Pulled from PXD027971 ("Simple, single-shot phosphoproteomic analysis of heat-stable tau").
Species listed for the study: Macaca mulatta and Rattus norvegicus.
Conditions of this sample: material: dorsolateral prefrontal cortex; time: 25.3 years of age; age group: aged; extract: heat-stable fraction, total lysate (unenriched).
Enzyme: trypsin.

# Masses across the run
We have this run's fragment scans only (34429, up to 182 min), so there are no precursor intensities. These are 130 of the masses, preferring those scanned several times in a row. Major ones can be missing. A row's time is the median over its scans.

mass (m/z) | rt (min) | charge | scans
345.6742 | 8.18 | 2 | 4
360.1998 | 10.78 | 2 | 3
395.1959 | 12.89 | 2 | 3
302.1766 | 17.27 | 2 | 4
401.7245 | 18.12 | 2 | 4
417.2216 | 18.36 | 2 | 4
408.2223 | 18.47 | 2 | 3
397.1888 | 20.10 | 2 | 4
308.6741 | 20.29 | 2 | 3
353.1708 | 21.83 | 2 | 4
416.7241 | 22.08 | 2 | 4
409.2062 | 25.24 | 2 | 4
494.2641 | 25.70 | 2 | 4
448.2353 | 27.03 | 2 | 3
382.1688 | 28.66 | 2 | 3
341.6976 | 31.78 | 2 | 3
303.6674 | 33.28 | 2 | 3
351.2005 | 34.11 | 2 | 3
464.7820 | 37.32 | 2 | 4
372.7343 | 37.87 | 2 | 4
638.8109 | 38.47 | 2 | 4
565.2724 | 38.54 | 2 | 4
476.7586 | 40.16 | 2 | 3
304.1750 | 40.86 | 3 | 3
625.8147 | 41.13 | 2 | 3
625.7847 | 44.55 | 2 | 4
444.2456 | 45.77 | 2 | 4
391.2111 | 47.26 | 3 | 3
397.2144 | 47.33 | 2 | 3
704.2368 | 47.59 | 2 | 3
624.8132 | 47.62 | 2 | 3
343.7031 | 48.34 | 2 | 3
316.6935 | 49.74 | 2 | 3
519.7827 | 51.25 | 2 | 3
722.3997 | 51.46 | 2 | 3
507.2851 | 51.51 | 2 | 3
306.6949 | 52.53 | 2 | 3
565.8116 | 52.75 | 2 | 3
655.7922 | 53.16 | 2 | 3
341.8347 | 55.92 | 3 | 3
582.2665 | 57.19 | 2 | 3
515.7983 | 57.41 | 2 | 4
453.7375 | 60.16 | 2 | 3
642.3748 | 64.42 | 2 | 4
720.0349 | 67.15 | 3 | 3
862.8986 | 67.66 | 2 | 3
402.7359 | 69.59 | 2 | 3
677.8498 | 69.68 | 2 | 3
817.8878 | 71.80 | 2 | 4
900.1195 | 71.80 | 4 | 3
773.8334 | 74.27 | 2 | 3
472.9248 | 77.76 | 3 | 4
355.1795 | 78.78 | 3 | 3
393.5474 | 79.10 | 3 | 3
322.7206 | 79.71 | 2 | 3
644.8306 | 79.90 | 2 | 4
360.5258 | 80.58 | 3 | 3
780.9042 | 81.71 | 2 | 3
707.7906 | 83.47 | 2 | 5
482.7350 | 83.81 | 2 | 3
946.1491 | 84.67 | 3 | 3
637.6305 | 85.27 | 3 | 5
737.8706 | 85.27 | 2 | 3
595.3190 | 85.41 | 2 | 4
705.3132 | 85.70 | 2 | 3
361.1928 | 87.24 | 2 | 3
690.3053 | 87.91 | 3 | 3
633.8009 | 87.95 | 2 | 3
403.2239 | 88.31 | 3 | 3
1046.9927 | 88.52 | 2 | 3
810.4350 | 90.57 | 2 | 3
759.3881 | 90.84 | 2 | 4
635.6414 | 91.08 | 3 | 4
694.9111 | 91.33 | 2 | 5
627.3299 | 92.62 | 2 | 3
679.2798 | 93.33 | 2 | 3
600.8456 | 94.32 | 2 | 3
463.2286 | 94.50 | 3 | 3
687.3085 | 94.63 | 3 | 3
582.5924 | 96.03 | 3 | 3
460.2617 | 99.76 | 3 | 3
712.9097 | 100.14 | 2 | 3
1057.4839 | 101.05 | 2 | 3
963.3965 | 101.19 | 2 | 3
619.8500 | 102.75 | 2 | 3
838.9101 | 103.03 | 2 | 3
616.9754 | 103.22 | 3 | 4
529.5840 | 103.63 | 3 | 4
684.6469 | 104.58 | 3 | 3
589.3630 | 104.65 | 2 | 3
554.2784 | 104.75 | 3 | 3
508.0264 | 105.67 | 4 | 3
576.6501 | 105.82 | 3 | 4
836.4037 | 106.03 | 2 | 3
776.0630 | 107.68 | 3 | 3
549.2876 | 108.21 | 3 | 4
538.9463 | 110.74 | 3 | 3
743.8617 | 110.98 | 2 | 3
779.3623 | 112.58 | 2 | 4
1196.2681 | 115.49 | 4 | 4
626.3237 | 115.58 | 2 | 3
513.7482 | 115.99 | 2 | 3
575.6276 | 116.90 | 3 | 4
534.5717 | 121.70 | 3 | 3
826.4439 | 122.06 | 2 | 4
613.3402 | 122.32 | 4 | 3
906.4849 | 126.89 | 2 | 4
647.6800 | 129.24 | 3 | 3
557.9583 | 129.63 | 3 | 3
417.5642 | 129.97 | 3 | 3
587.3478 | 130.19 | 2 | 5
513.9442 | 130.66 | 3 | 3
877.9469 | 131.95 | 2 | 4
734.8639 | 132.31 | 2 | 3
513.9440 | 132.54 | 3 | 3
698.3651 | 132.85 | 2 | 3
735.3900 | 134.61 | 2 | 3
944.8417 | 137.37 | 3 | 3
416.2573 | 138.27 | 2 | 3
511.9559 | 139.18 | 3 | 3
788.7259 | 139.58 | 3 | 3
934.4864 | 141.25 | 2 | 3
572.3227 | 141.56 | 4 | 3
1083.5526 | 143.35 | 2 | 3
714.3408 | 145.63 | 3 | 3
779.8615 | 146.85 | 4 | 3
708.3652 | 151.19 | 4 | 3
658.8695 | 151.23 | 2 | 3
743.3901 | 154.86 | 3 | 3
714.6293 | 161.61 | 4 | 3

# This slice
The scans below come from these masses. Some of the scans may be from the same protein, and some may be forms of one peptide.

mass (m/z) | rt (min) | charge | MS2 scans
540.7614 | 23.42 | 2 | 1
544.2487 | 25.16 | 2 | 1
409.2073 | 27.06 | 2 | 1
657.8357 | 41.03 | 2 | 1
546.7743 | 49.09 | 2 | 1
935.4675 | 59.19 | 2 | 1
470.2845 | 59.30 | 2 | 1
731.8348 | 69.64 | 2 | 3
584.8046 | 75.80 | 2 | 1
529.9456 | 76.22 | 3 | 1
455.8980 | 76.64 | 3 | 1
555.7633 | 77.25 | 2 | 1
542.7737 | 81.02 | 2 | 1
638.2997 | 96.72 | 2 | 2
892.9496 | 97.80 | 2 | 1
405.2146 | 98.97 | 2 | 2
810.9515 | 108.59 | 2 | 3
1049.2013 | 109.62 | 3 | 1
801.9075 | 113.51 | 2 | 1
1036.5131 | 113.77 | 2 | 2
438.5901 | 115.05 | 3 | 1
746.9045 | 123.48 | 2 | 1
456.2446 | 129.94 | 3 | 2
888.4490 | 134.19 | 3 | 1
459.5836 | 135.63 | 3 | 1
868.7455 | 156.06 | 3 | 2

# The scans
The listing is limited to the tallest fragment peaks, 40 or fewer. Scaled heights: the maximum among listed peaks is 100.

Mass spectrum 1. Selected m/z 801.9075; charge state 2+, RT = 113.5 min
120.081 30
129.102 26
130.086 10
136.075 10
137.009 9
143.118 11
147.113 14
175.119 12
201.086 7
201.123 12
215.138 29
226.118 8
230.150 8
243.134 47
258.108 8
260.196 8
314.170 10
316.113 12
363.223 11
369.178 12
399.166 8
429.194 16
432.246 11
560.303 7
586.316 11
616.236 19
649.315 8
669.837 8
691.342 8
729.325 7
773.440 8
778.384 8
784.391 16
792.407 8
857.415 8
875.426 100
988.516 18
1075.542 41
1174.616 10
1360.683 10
Putative peptide: LEADVSLPSMQGDLK
Certainty: confident, 99%
Also possible: none in contention
Protein: AHNAK nucleoprotein 2 (AHNAK2, A0A5F7ZVU6)
Explained peaks: 147.113 -> y(1), 260.196 -> y(2), 432.246 -> y(4), 560.303 -> y(5), 691.342 -> y(6), 778.384 -> y(7), 875.426 -> y(8), 988.516 -> y(9), 1075.542 -> y(10), 1174.616 -> y(11), 1360.683 -> y(13), 243.134 -> b(2), 314.170 -> b(3), 429.194 -> b(4), 129.102 -> y(1)-18, 130.086 -> y(1)-17, 857.415 -> y(8)-18, 215.138 -> a(2), 201.086 -> internal-EA, 201.123 -> internal-SL, 316.113 -> internal-EAD, 616.236 -> internal-PSMQGD

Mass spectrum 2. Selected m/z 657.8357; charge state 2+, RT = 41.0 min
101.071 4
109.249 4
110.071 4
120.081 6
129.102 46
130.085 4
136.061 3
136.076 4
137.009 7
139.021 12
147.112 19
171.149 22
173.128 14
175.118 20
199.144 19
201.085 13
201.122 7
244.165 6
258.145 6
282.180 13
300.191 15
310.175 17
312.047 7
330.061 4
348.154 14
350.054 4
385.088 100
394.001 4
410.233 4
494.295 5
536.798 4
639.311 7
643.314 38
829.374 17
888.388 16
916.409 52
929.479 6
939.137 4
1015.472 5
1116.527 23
Putative peptide: VVTVSGEPEQNR
Certainty: confident, 99%
Also possible: none in contention
Protein: NOVA alternative splicing regulator 1 (NOVA1, H9FUY0)
Explained peaks: 175.118 -> y(1), 643.314 -> y(5), 829.374 -> y(7), 916.409 -> y(8), 1015.472 -> y(9), 1116.527 -> y(10), 199.144 -> b(2), 300.191 -> b(3), 282.180 -> b(3)-18, 171.149 -> a(2), 101.071 -> imm(Q)

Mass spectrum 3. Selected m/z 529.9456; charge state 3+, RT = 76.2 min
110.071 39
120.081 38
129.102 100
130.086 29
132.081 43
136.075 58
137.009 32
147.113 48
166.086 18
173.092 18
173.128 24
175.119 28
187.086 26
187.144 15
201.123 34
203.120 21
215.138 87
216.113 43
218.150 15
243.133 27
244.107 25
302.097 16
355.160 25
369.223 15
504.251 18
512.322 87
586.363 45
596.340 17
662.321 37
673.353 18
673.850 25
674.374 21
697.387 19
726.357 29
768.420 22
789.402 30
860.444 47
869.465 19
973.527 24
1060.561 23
Putative peptide: LEGDLSLADKDVNAK
Certainty: confident, 99%
Also possible: none in contention
Protein: AHNAK nucleoprotein 2 (AHNAK2, A0A5F7ZVU6)
Explained peaks: 147.113 -> y(1), 218.150 -> y(2), 674.374 -> y(6), 789.402 -> y(7), 860.444 -> y(8), 973.527 -> y(9), 1060.561 -> y(10), 673.353 -> y(13)(2+), 243.133 -> b(2), 129.102 -> y(1)-18, 130.086 -> y(1)-17, 201.123 -> y(2)-17, 215.138 -> a(2), 302.097 -> internal-EGD, 673.850 -> y(13)(2+) iso1

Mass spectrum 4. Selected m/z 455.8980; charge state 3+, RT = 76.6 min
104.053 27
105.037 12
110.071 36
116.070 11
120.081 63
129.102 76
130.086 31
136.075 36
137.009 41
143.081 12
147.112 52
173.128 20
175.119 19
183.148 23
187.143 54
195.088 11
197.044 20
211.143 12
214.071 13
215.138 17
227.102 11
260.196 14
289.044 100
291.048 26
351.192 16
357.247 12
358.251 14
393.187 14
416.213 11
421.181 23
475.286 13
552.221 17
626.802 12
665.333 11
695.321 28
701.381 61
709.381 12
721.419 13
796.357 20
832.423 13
Putative peptide: LPEGHMPEGASLK
Certainty: confident, 99%
Also possible: none in contention
Protein: AHNAK nucleoprotein 2 (AHNAK2, A0A5F7ZVU6)
Explained peaks: 147.112 -> y(1), 260.196 -> y(2), 475.286 -> y(5), 701.381 -> y(7), 351.192 -> y(7)(2+), 832.423 -> y(8), 626.802 -> y(12)(2+), 211.143 -> b(2), 129.102 -> y(1)-18, 130.086 -> y(1)-17, 183.148 -> a(2), 421.181 -> internal-PEGH, 552.221 -> internal-PEGHM, 104.053 -> imm(M), 110.071 -> imm(H)

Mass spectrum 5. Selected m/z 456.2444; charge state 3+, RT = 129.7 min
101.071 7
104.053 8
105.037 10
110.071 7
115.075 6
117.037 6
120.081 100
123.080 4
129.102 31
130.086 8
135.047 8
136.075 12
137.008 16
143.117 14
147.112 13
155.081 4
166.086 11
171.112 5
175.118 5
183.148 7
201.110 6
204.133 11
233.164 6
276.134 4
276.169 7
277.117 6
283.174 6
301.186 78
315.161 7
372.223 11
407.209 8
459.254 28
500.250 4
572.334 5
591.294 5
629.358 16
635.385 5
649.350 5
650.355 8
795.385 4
Putative peptide: FKMPSFGLSAPGK
Certainty: confident, 99%
Also possible: none in contention
Protein: AHNAK nucleoprotein 2 (AHNAK2, A0A5F7ZVU6)
Explained peaks: 147.112 -> y(1), 204.133 -> y(2), 301.186 -> y(3), 372.223 -> y(4), 459.254 -> y(5), 572.334 -> y(6), 629.358 -> y(7), 276.169 -> b(2), 407.209 -> b(3), 591.294 -> b(5), 795.385 -> b(7), 129.102 -> y(1)-18, 130.086 -> y(1)-17, 283.174 -> y(3)-18, 143.117 -> internal-GL-28, 155.081 -> internal-PG, 171.112 -> internal-GL, 104.053 -> imm(M), 120.081 -> imm(F)

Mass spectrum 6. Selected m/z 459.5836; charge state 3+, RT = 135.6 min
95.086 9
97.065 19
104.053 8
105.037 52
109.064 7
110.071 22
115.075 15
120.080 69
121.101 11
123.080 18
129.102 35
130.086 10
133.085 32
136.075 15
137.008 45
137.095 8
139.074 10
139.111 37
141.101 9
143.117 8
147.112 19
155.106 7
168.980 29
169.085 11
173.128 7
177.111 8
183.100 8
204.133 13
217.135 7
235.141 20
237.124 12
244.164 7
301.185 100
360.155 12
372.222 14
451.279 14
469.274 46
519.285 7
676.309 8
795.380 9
Putative peptide: FKMPSFGLPAPGK
Certainty: confident, 99%
Also possible: none in contention
Protein: AHNAK nucleoprotein 2 (AHNAK2, A0A5F7ZVU6)
Explained peaks: 147.112 -> y(1), 204.133 -> y(2), 301.185 -> y(3), 372.222 -> y(4), 469.274 -> y(5), 235.141 -> y(5)(2+), 795.380 -> b(7), 129.102 -> y(1)-18, 130.086 -> y(1)-17, 104.053 -> imm(M), 120.080 -> imm(F)

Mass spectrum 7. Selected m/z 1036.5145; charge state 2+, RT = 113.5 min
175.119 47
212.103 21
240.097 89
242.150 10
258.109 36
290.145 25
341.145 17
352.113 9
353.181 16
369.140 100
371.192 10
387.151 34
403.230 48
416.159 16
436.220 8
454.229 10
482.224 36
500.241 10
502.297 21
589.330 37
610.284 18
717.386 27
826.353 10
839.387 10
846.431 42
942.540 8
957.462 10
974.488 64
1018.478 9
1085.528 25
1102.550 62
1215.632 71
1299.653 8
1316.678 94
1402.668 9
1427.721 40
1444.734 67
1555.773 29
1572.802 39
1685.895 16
Putative peptide: EQELQQTLQQEQSVLDR
Certainty: confident, 99%
Also possible: none in contention
Protein: Plectin (PLEC, F7ABN9)
Explained peaks: 175.119 -> y(1), 290.145 -> y(2), 403.230 -> y(3), 502.297 -> y(4), 589.330 -> y(5), 717.386 -> y(6), 846.431 -> y(7), 974.488 -> y(8), 1102.550 -> y(9), 1215.632 -> y(10), 1316.678 -> y(11), 1444.734 -> y(12), 1572.802 -> y(13), 1685.895 -> y(14), 258.109 -> b(2), 387.151 -> b(3), 957.462 -> y(8)-17, 1085.528 -> y(9)-17, 1299.653 -> y(11)-17, 1427.721 -> y(12)-17, 1555.773 -> y(13)-17, 240.097 -> b(2)-18, 369.140 -> b(3)-18, 482.224 -> b(4)-18, 610.284 -> b(5)-18, 839.387 -> b(7)-18, 242.150 -> internal-LQ, 353.181 -> internal-QEL-18, 371.192 -> internal-QEL

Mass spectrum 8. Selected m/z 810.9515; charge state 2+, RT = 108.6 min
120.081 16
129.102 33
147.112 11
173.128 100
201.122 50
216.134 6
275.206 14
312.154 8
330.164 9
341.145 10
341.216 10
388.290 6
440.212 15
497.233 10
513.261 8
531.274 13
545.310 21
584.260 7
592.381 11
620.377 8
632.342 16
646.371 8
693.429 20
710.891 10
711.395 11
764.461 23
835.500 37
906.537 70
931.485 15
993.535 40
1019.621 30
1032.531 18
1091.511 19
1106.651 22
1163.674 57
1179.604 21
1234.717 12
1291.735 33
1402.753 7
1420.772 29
Putative peptide: TVEGAGSIAAATGFIKK
Certainty: confident, 99%
Also possible: none in contention
Protein: Alpha-synuclein (SNCA, P61143)
Explained peaks: 147.112 -> y(1), 275.206 -> y(2), 388.290 -> y(3), 592.381 -> y(5), 693.429 -> y(6), 764.461 -> y(7), 835.500 -> y(8), 906.537 -> y(9), 1019.621 -> y(10), 1106.651 -> y(11), 1163.674 -> y(12), 1234.717 -> y(13), 1291.735 -> y(14), 646.371 -> y(14)(2+), 1420.772 -> y(15), 710.891 -> y(15)(2+), 201.122 -> b(2), 330.164 -> b(3), 129.102 -> y(1)-18, 1402.753 -> y(15)-18, 312.154 -> b(3)-18, 440.212 -> b(5)-18, 497.233 -> b(6)-18, 584.260 -> b(7)-18, 173.128 -> a(2), 120.081 -> imm(F), 711.395 -> y(15)(2+) iso1

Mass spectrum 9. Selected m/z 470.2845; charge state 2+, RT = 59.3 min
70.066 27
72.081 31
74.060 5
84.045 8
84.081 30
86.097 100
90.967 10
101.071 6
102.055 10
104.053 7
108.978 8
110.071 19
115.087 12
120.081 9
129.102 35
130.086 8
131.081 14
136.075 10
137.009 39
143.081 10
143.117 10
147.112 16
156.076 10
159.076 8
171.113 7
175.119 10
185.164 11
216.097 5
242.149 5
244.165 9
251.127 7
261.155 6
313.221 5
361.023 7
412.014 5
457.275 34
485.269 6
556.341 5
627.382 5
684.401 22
Putative peptide: AALGAVPVGGK
Certainty: confident, 99%
Also possible: none in contention
Protein: Tyrosine-protein kinase (ABL2, F7AU70)
Explained peaks: 147.112 -> y(1), 261.155 -> y(3), 457.275 -> y(5), 556.341 -> y(6), 627.382 -> y(7), 684.401 -> y(8), 143.081 -> b(2), 129.102 -> y(1)-18, 130.086 -> y(1)-17, 115.087 -> a(2), 143.117 -> internal-LG-28, 171.113 -> internal-LG, 242.149 -> internal-ALG, 70.066 -> imm(P), 72.081 -> imm(V), 84.081 -> imm(K-17), 86.097 -> imm(L/I)

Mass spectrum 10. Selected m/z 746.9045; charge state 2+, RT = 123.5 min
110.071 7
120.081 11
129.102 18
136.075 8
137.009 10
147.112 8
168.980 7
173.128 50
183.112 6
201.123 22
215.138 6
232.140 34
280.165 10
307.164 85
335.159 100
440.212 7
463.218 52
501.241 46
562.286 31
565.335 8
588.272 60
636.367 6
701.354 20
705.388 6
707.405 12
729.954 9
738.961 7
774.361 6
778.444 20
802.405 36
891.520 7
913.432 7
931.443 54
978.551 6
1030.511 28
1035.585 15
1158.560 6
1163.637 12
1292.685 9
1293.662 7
Relative to scan 8, the neutral mass is about 128.09 Da lighter. The peaks in common include that scan's b(2) and y(1). Moved by the same mass: scan 8's y(6) to 565.335 (y(5) here), y(7) to 636.367 (y(6) here), y(8) to 707.405 (y(7) here), y(9) to 778.444 (y(8) here), y(10) to 891.520 (y(9) here).
Putative peptide: TVEGAGSIAAATGFIK
Certainty: confident, 99%
Also possible: none in contention
Protein: Alpha-synuclein (SNCA, P61143)
Explained peaks: 147.112 -> y(1), 565.335 -> y(5), 636.367 -> y(6), 707.405 -> y(7), 778.444 -> y(8), 891.520 -> y(9), 978.551 -> y(10), 1035.585 -> y(11), 1163.637 -> y(13), 1292.685 -> y(14), 201.123 -> b(2), 129.102 -> y(1)-18, 183.112 -> b(2)-18, 440.212 -> b(5)-18, 173.128 -> a(2), 120.081 -> imm(F)

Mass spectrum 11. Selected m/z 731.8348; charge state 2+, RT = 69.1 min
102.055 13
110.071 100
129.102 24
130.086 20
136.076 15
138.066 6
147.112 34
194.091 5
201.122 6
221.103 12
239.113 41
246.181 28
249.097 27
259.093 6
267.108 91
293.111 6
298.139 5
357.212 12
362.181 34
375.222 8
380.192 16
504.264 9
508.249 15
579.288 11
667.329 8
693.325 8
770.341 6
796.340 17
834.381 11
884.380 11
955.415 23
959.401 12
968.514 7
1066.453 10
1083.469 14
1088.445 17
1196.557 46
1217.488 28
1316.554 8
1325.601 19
Putative peptide: unassigned

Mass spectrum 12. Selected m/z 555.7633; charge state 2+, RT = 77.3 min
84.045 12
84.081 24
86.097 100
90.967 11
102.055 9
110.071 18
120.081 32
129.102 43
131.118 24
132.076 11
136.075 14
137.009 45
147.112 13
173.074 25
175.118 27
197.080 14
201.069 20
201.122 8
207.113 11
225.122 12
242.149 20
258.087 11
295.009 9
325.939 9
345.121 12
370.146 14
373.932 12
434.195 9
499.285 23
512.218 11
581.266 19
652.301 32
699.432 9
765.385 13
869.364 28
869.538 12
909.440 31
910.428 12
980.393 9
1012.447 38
Putative peptide: QLEILS[Phospho]GDR
Certainty: fairly confident, 90%
Also possible: none in contention
Protein: Keratin, type II cytoskeletal 72 (Krt72, Q6IG04, Rattus norvegicus) (or a close relative), a common contaminant
Explained peaks: 175.118 -> y(1), 869.364 -> y(7), 242.149 -> b(2), 225.122 -> b(2)-17, 84.045 -> imm(E-18), 86.097 -> imm(L/I), 102.055 -> imm(E)

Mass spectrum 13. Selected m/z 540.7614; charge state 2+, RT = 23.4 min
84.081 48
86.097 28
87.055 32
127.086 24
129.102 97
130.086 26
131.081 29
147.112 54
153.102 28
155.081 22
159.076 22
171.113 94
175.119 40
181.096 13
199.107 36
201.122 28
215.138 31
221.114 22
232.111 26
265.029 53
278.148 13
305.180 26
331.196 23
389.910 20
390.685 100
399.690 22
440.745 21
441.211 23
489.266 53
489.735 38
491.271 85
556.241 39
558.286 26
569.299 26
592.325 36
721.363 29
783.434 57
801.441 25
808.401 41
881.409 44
Putative peptide: ASNSESSLGTK
Certainty: confident, 99%
Also possible: none in contention
Protein: Nuclear speckle splicing regulatory protein 1 (NSRP1, A0A5F7ZR37)
Explained peaks: 147.112 -> y(1), 305.180 -> y(3), 592.325 -> y(6), 721.363 -> y(7), 808.401 -> y(8), 159.076 -> b(2), 129.102 -> y(1)-18, 130.086 -> y(1)-17, 131.081 -> a(2), 84.081 -> imm(K-17), 86.097 -> imm(L/I), 87.055 -> imm(N)

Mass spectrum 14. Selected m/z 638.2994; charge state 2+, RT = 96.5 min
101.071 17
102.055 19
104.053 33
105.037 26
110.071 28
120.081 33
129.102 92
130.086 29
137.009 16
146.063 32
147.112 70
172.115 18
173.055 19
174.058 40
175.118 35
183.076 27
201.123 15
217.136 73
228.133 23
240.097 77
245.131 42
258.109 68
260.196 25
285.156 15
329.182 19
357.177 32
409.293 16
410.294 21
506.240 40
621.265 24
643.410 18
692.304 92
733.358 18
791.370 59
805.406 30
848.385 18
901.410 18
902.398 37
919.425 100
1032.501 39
Putative peptide: [Acetyl]-MDGGDDGNLVIK
Certainty: fairly confident, 90%
Also possible: none in contention
Protein: NEFA-interacting nuclear protein NIP30 (PSME3IP1, G7NPT8)
Explained peaks: 147.112 -> y(1), 260.196 -> y(2), 643.410 -> y(6), 174.058 -> b(1), 129.102 -> y(1)-18, 130.086 -> y(1)-17, 146.063 -> a(1), 104.053 -> imm(M)

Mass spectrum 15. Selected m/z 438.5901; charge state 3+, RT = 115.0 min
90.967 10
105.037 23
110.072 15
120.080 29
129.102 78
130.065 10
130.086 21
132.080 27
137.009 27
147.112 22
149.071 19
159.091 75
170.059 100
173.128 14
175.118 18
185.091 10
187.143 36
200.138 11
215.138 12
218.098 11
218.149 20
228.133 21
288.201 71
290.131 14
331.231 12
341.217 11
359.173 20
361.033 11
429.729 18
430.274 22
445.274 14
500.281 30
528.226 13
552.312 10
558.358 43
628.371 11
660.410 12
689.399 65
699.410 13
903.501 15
Putative peptide: IPSLGFAKPDLR
Certainty: confident, 99%
Also possible: none in contention
Protein: AHNAK nucleoprotein 2 (AHNAK2, A0A5F7ZVU6)
Explained peaks: 175.118 -> y(1), 288.201 -> y(2), 500.281 -> y(4), 628.371 -> y(5), 699.410 -> y(6), 903.501 -> y(8), 552.312 -> y(10)(2+), 120.080 -> imm(F)

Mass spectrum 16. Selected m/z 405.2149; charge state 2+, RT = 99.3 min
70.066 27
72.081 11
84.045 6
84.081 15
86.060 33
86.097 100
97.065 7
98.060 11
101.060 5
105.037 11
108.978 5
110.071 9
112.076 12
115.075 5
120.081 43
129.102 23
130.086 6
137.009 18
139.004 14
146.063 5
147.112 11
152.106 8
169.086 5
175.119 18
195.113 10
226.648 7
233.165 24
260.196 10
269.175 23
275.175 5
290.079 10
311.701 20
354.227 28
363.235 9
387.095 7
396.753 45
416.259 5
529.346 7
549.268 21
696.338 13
Putative peptide: none found

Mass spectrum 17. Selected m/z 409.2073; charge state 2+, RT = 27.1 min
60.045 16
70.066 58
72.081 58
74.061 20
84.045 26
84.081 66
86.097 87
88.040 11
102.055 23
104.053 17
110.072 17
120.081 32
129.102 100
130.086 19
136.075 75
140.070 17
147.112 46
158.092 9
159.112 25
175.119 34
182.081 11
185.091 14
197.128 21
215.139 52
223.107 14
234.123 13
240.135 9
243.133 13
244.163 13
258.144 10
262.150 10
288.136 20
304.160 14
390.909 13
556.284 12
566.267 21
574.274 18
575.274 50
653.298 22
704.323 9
Putative peptide: LEAAEER
Certainty: tentative, 60%
Also possible: IESPSER (doubtful, 10%)
Protein: Stathmin (EGK_00403, G7MHQ3) (or a close relative), if the peptide is right
Explained peaks, taking the likeliest candidate: 175.119 -> y(1), 304.160 -> y(2), 575.274 -> y(5), 704.323 -> y(6), 243.133 -> b(2), 158.092 -> y(1)-17, 215.139 -> a(2), 84.045 -> imm(E-18), 86.097 -> imm(L/I), 102.055 -> imm(E)

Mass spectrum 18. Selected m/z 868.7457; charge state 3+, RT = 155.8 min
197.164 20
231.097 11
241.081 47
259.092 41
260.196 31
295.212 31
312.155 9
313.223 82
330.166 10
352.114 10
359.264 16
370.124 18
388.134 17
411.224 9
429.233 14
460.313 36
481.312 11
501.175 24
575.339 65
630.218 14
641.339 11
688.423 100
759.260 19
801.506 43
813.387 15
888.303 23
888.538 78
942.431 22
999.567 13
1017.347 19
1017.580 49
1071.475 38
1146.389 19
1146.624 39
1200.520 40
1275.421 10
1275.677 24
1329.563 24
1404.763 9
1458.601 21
Putative peptide: no peptide assigned

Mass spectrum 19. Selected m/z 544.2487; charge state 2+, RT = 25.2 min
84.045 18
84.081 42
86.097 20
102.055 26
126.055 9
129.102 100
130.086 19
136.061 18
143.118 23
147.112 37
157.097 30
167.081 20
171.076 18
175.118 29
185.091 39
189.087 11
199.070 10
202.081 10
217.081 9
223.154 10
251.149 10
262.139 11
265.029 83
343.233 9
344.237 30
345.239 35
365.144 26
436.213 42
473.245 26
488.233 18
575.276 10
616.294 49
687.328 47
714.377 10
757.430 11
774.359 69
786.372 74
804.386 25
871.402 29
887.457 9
Putative peptide: ESPSAAGPEDK
Certainty: confident, 99%
Also possible: none in contention
Protein: MAP7 domain containing 1 (MAP7D1, A0A5F7Z8M9)
Explained peaks: 147.112 -> y(1), 262.139 -> y(2), 488.233 -> y(4), 616.294 -> y(6), 687.328 -> y(7), 774.359 -> y(8), 436.213 -> y(9)(2+), 217.081 -> b(2), 129.102 -> y(1)-18, 130.086 -> y(1)-17, 199.070 -> b(2)-18, 102.055 -> a(1), 189.087 -> a(2), 84.045 -> imm(E-18), 84.081 -> imm(K-17)

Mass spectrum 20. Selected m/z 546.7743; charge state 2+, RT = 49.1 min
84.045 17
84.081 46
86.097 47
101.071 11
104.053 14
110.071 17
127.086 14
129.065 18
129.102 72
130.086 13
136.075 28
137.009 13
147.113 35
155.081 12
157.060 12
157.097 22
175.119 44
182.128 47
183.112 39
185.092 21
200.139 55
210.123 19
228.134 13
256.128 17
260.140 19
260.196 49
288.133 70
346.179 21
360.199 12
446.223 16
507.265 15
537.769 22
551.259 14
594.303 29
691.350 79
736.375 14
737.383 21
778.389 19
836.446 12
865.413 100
Putative peptide: QVSSPSFANR
Certainty: confident, 99%
Also possible: none in contention
Protein: Leucine zipper protein 1 (EGK_00358, G7MHG4)
Explained peaks: 175.119 -> y(1), 360.199 -> y(3), 507.265 -> y(4), 594.303 -> y(5), 691.350 -> y(6), 346.179 -> y(6)(2+), 778.389 -> y(7), 865.413 -> y(8), 228.134 -> b(2), 210.123 -> b(2)-18, 101.071 -> a(1), 200.139 -> a(2), 537.769 -> precursor-18(2+), 84.045 -> imm(Q-17)

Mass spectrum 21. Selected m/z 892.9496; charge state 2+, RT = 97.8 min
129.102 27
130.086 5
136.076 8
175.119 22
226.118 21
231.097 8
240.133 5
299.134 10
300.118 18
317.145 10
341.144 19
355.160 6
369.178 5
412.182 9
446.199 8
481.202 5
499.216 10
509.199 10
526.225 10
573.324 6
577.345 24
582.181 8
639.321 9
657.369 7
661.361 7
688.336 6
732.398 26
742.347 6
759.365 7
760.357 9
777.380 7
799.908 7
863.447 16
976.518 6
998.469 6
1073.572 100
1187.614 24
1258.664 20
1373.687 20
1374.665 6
Putative peptide: VSPQDANPLMANGTLTR
Certainty: confident, 99%
Also possible: none in contention
Protein: Catenin delta 1 (CTNND1, F6QHE6)
Explained peaks: 175.119 -> y(1), 661.361 -> y(6), 732.398 -> y(7), 863.447 -> y(8), 976.518 -> y(9), 1073.572 -> y(10), 1187.614 -> y(11), 1258.664 -> y(12), 1373.687 -> y(13), 799.908 -> y(15)(2+), 226.118 -> internal-PQ, 341.144 -> internal-PQD, 412.182 -> internal-PQDA, 526.225 -> internal-PQDAN

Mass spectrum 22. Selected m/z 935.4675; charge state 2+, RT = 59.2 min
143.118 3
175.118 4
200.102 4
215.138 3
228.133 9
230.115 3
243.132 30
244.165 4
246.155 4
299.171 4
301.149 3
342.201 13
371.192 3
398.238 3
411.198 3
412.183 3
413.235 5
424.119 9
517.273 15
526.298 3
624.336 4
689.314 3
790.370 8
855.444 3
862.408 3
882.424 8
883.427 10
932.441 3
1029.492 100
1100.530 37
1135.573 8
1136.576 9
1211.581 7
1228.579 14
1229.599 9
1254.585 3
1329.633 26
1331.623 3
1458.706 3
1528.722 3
Putative peptide: LEVAQTQAPAATGDEAAAR
Certainty: confident, 99%
Also possible: none in contention
Protein: AHNAK nucleoprotein 2 (AHNAK2, A0A5F7ZVU6)
Explained peaks: 175.118 -> y(1), 246.155 -> y(2), 517.273 -> y(5), 689.314 -> y(7), 790.370 -> y(8), 932.441 -> y(10), 1029.492 -> y(11), 1100.530 -> y(12), 1228.579 -> y(13), 1329.633 -> y(14), 1528.722 -> y(16), 243.132 -> b(2), 342.201 -> b(3), 413.235 -> b(4), 624.336 -> b(6)-18, 215.138 -> a(2), 200.102 -> internal-AQ, 299.171 -> internal-VAQ, 301.149 -> internal-AQT

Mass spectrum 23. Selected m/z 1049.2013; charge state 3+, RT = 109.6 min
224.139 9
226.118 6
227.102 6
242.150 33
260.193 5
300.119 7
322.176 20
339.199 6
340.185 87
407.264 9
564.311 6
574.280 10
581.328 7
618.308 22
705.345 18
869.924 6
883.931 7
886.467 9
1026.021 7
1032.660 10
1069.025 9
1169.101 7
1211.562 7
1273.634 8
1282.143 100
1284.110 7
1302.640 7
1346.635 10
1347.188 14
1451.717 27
Putative peptide: QLPLEPESLSGQVGPRPAPVQEESPSSEAK at M+2
Certainty: fairly confident, 90%
Also possible: none in contention
Protein: MAP7 domain containing 1 (MAP7D1, A0A5F7Z8M9)
Explained peaks: 618.308 -> y(6), 705.345 -> y(7), 1069.025 -> y(21)(2+), 1169.101 -> y(23)(2+), 1282.143 -> y(25)(2+), 1346.635 -> y(26)(2+), 1451.717 -> y(28)(2+), 242.150 -> b(2), 339.199 -> b(3), 581.328 -> b(5), 1273.634 -> y(25)-17(2+), 224.139 -> b(2)-18, 322.176 -> b(3)-17, 564.311 -> b(5)-17, 1347.188 -> b(26)-17(2+), 227.102 -> internal-EP, 340.185 -> internal-PLE

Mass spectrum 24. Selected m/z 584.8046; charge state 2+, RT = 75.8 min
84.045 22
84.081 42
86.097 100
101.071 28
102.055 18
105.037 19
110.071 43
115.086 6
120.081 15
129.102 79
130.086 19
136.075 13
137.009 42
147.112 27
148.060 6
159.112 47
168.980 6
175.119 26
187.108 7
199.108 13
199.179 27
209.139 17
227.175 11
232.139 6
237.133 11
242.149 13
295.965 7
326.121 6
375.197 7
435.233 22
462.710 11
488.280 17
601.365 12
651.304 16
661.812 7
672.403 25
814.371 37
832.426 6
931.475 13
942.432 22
Putative peptide: ILQYSEPYR
Certainty: confident, 98%
Also possible: none in contention
Protein: AHNAK nucleoprotein 2 (AHNAK2, A0A5F7ZVU6)
Explained peaks: 175.119 -> y(1), 435.233 -> y(3), 651.304 -> y(5), 814.371 -> y(6), 942.432 -> y(7), 227.175 -> b(2), 462.710 -> y(7)-18(2+), 199.179 -> a(2), 84.045 -> imm(E-18), 86.097 -> imm(L/I), 101.071 -> imm(Q), 102.055 -> imm(E), 136.075 -> imm(Y)

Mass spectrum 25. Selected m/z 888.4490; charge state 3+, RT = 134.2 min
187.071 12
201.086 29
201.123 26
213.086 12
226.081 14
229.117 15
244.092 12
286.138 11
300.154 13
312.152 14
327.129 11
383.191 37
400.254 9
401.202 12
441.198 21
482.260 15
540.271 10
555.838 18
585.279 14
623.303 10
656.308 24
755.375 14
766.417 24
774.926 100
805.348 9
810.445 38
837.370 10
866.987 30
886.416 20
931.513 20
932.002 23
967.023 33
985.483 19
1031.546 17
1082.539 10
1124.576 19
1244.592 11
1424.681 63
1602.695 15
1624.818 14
Putative peptide: AEVTVPDVEVSLPSMEVDHQTPGVK
Certainty: fairly confident, 90%
Also possible: DLGEGEEAELAPPEDLLGRPQALSR at M+1 (doubtful, 5%)
More than one sequence is compatible with the scan.
Protein: AHNAK nucleoprotein 2 (AHNAK2, A0A5F7ZVU6)
Explained peaks, taking the likeliest candidate: 400.254 -> y(4), 766.417 -> y(7), 1424.681 -> y(13), 1082.539 -> y(20)(2+), 201.086 -> b(2), 300.154 -> b(3), 401.202 -> b(4), 383.191 -> b(4)-18, 482.260 -> b(5)-18, 312.152 -> internal-VPD, 441.198 -> internal-PDVE
Likely interfering peptide: ENQPDNFFAGGEDC[Carbamidomethyl]VVMVAHESGR/3 at m/z 889.05, with 244.092 -> b(2), 656.308 -> y(6), 755.375 -> y(7), 886.416 -> y(8), 985.483 -> y(9), 1244.592 -> y(11), 1602.695 -> y(15)

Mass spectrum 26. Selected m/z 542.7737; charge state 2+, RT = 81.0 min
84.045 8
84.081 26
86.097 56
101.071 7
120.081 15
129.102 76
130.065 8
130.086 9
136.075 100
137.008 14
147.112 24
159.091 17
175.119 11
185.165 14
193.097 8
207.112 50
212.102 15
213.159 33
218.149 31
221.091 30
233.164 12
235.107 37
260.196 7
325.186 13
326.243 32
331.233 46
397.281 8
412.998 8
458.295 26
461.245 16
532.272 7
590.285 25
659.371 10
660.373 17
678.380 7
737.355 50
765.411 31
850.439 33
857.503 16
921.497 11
Putative peptide: AYLFEQGTR
Certainty: confident, 99%
Also possible: none in contention
Protein: Leucine zipper protein 1 (EGK_00358, G7MHG4)
Explained peaks: 175.119 -> y(1), 461.245 -> y(4), 590.285 -> y(5), 737.355 -> y(6), 850.439 -> y(7), 235.107 -> b(2), 207.112 -> a(2), 84.045 -> imm(E-18), 86.097 -> imm(L/I), 101.071 -> imm(Q), 120.081 -> imm(F), 136.075 -> imm(Y)
Likely interfering peptide: YGVSGYPTLK/2 at m/z 542.79, with 147.112 -> y(1), 221.091 -> b(2), 260.196 -> y(2), 458.295 -> y(4), 678.380 -> y(6), 765.411 -> y(7), 921.497 -> y(9)

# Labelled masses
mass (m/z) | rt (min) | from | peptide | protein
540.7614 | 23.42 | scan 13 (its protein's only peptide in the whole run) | ASNSESSLGTK | NSRP1 (rests on one peptide)
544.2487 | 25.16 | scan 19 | ESPSAAGPEDK | MAP7D1
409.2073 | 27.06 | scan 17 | LEAAEER (uncertain) | Stathmin (G7MHQ3) (or a close relative), if the peptide is right
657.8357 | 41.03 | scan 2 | VVTVSGEPEQNR | NOVA1
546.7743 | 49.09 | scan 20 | QVSSPSFANR | Leucine zipper protein 1 (G7MHG4)
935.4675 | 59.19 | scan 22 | LEVAQTQAPAATGDEAAAR | AHNAK2
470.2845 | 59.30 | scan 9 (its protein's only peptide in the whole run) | AALGAVPVGGK | ABL2 (rests on one peptide)
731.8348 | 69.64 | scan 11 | not assigned | -
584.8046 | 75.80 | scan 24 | ILQYSEPYR | AHNAK2
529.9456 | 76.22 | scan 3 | LEGDLSLADKDVNAK | AHNAK2
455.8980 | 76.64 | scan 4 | LPEGHMPEGASLK | AHNAK2
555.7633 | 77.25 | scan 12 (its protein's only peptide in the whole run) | QLEILS[Phospho]GDR | Krt72 of Rattus norvegicus (or a close relative), a contaminant (rests on one peptide)
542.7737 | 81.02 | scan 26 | AYLFEQGTR | Leucine zipper protein 1 (G7MHG4)
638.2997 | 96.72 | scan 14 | [Acetyl]-MDGGDDGNLVIK | PSME3IP1
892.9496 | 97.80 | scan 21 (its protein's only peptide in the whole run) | VSPQDANPLMANGTLTR | CTNND1 (rests on one peptide)
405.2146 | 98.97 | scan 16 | not assigned | -
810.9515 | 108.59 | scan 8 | TVEGAGSIAAATGFIKK | SNCA
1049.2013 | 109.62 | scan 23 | QLPLEPESLSGQVGPRPAPVQEESPSSEAK at M+2 | MAP7D1
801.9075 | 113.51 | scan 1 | LEADVSLPSMQGDLK | AHNAK2
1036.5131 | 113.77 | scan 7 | EQELQQTLQQEQSVLDR | PLEC
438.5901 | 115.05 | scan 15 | IPSLGFAKPDLR | AHNAK2
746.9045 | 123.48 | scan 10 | TVEGAGSIAAATGFIK | SNCA
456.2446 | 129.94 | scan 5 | FKMPSFGLSAPGK | AHNAK2
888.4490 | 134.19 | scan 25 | AEVTVPDVEVSLPSMEVDHQTPGVK | AHNAK2
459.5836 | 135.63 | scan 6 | FKMPSFGLPAPGK | AHNAK2
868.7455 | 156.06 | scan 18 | not assigned | -

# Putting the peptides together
- Scans 1, 3, 4, 5, 6, 15, 22, 24 and 25: 9 peptides of AHNAK nucleoprotein 2 (AHNAK2, A0A5F7ZVU6). These scans cover residues 77-85, 801-813, 1015-1039, 1556-1568, 2358-2370, 4294-4308, 4656-4670, 5257-5268 and 5376-5394 of its 5953 residues.
- Scans 8 and 10: 2 peptides of Alpha-synuclein (SNCA, P61143). These scans cover residues 81-97 of its 140 residues.
- Scans 19 and 23: 2 peptides of MAP7 domain containing 1 (MAP7D1, A0A5F7Z8M9). These scans cover residues 63-92 and 516-526 of its 841 residues.
- Scans 20 and 26: 2 peptides of Leucine zipper protein 1 (EGK_00358, G7MHG4). These scans cover residues 420-429 and 968-976 of its 1076 residues.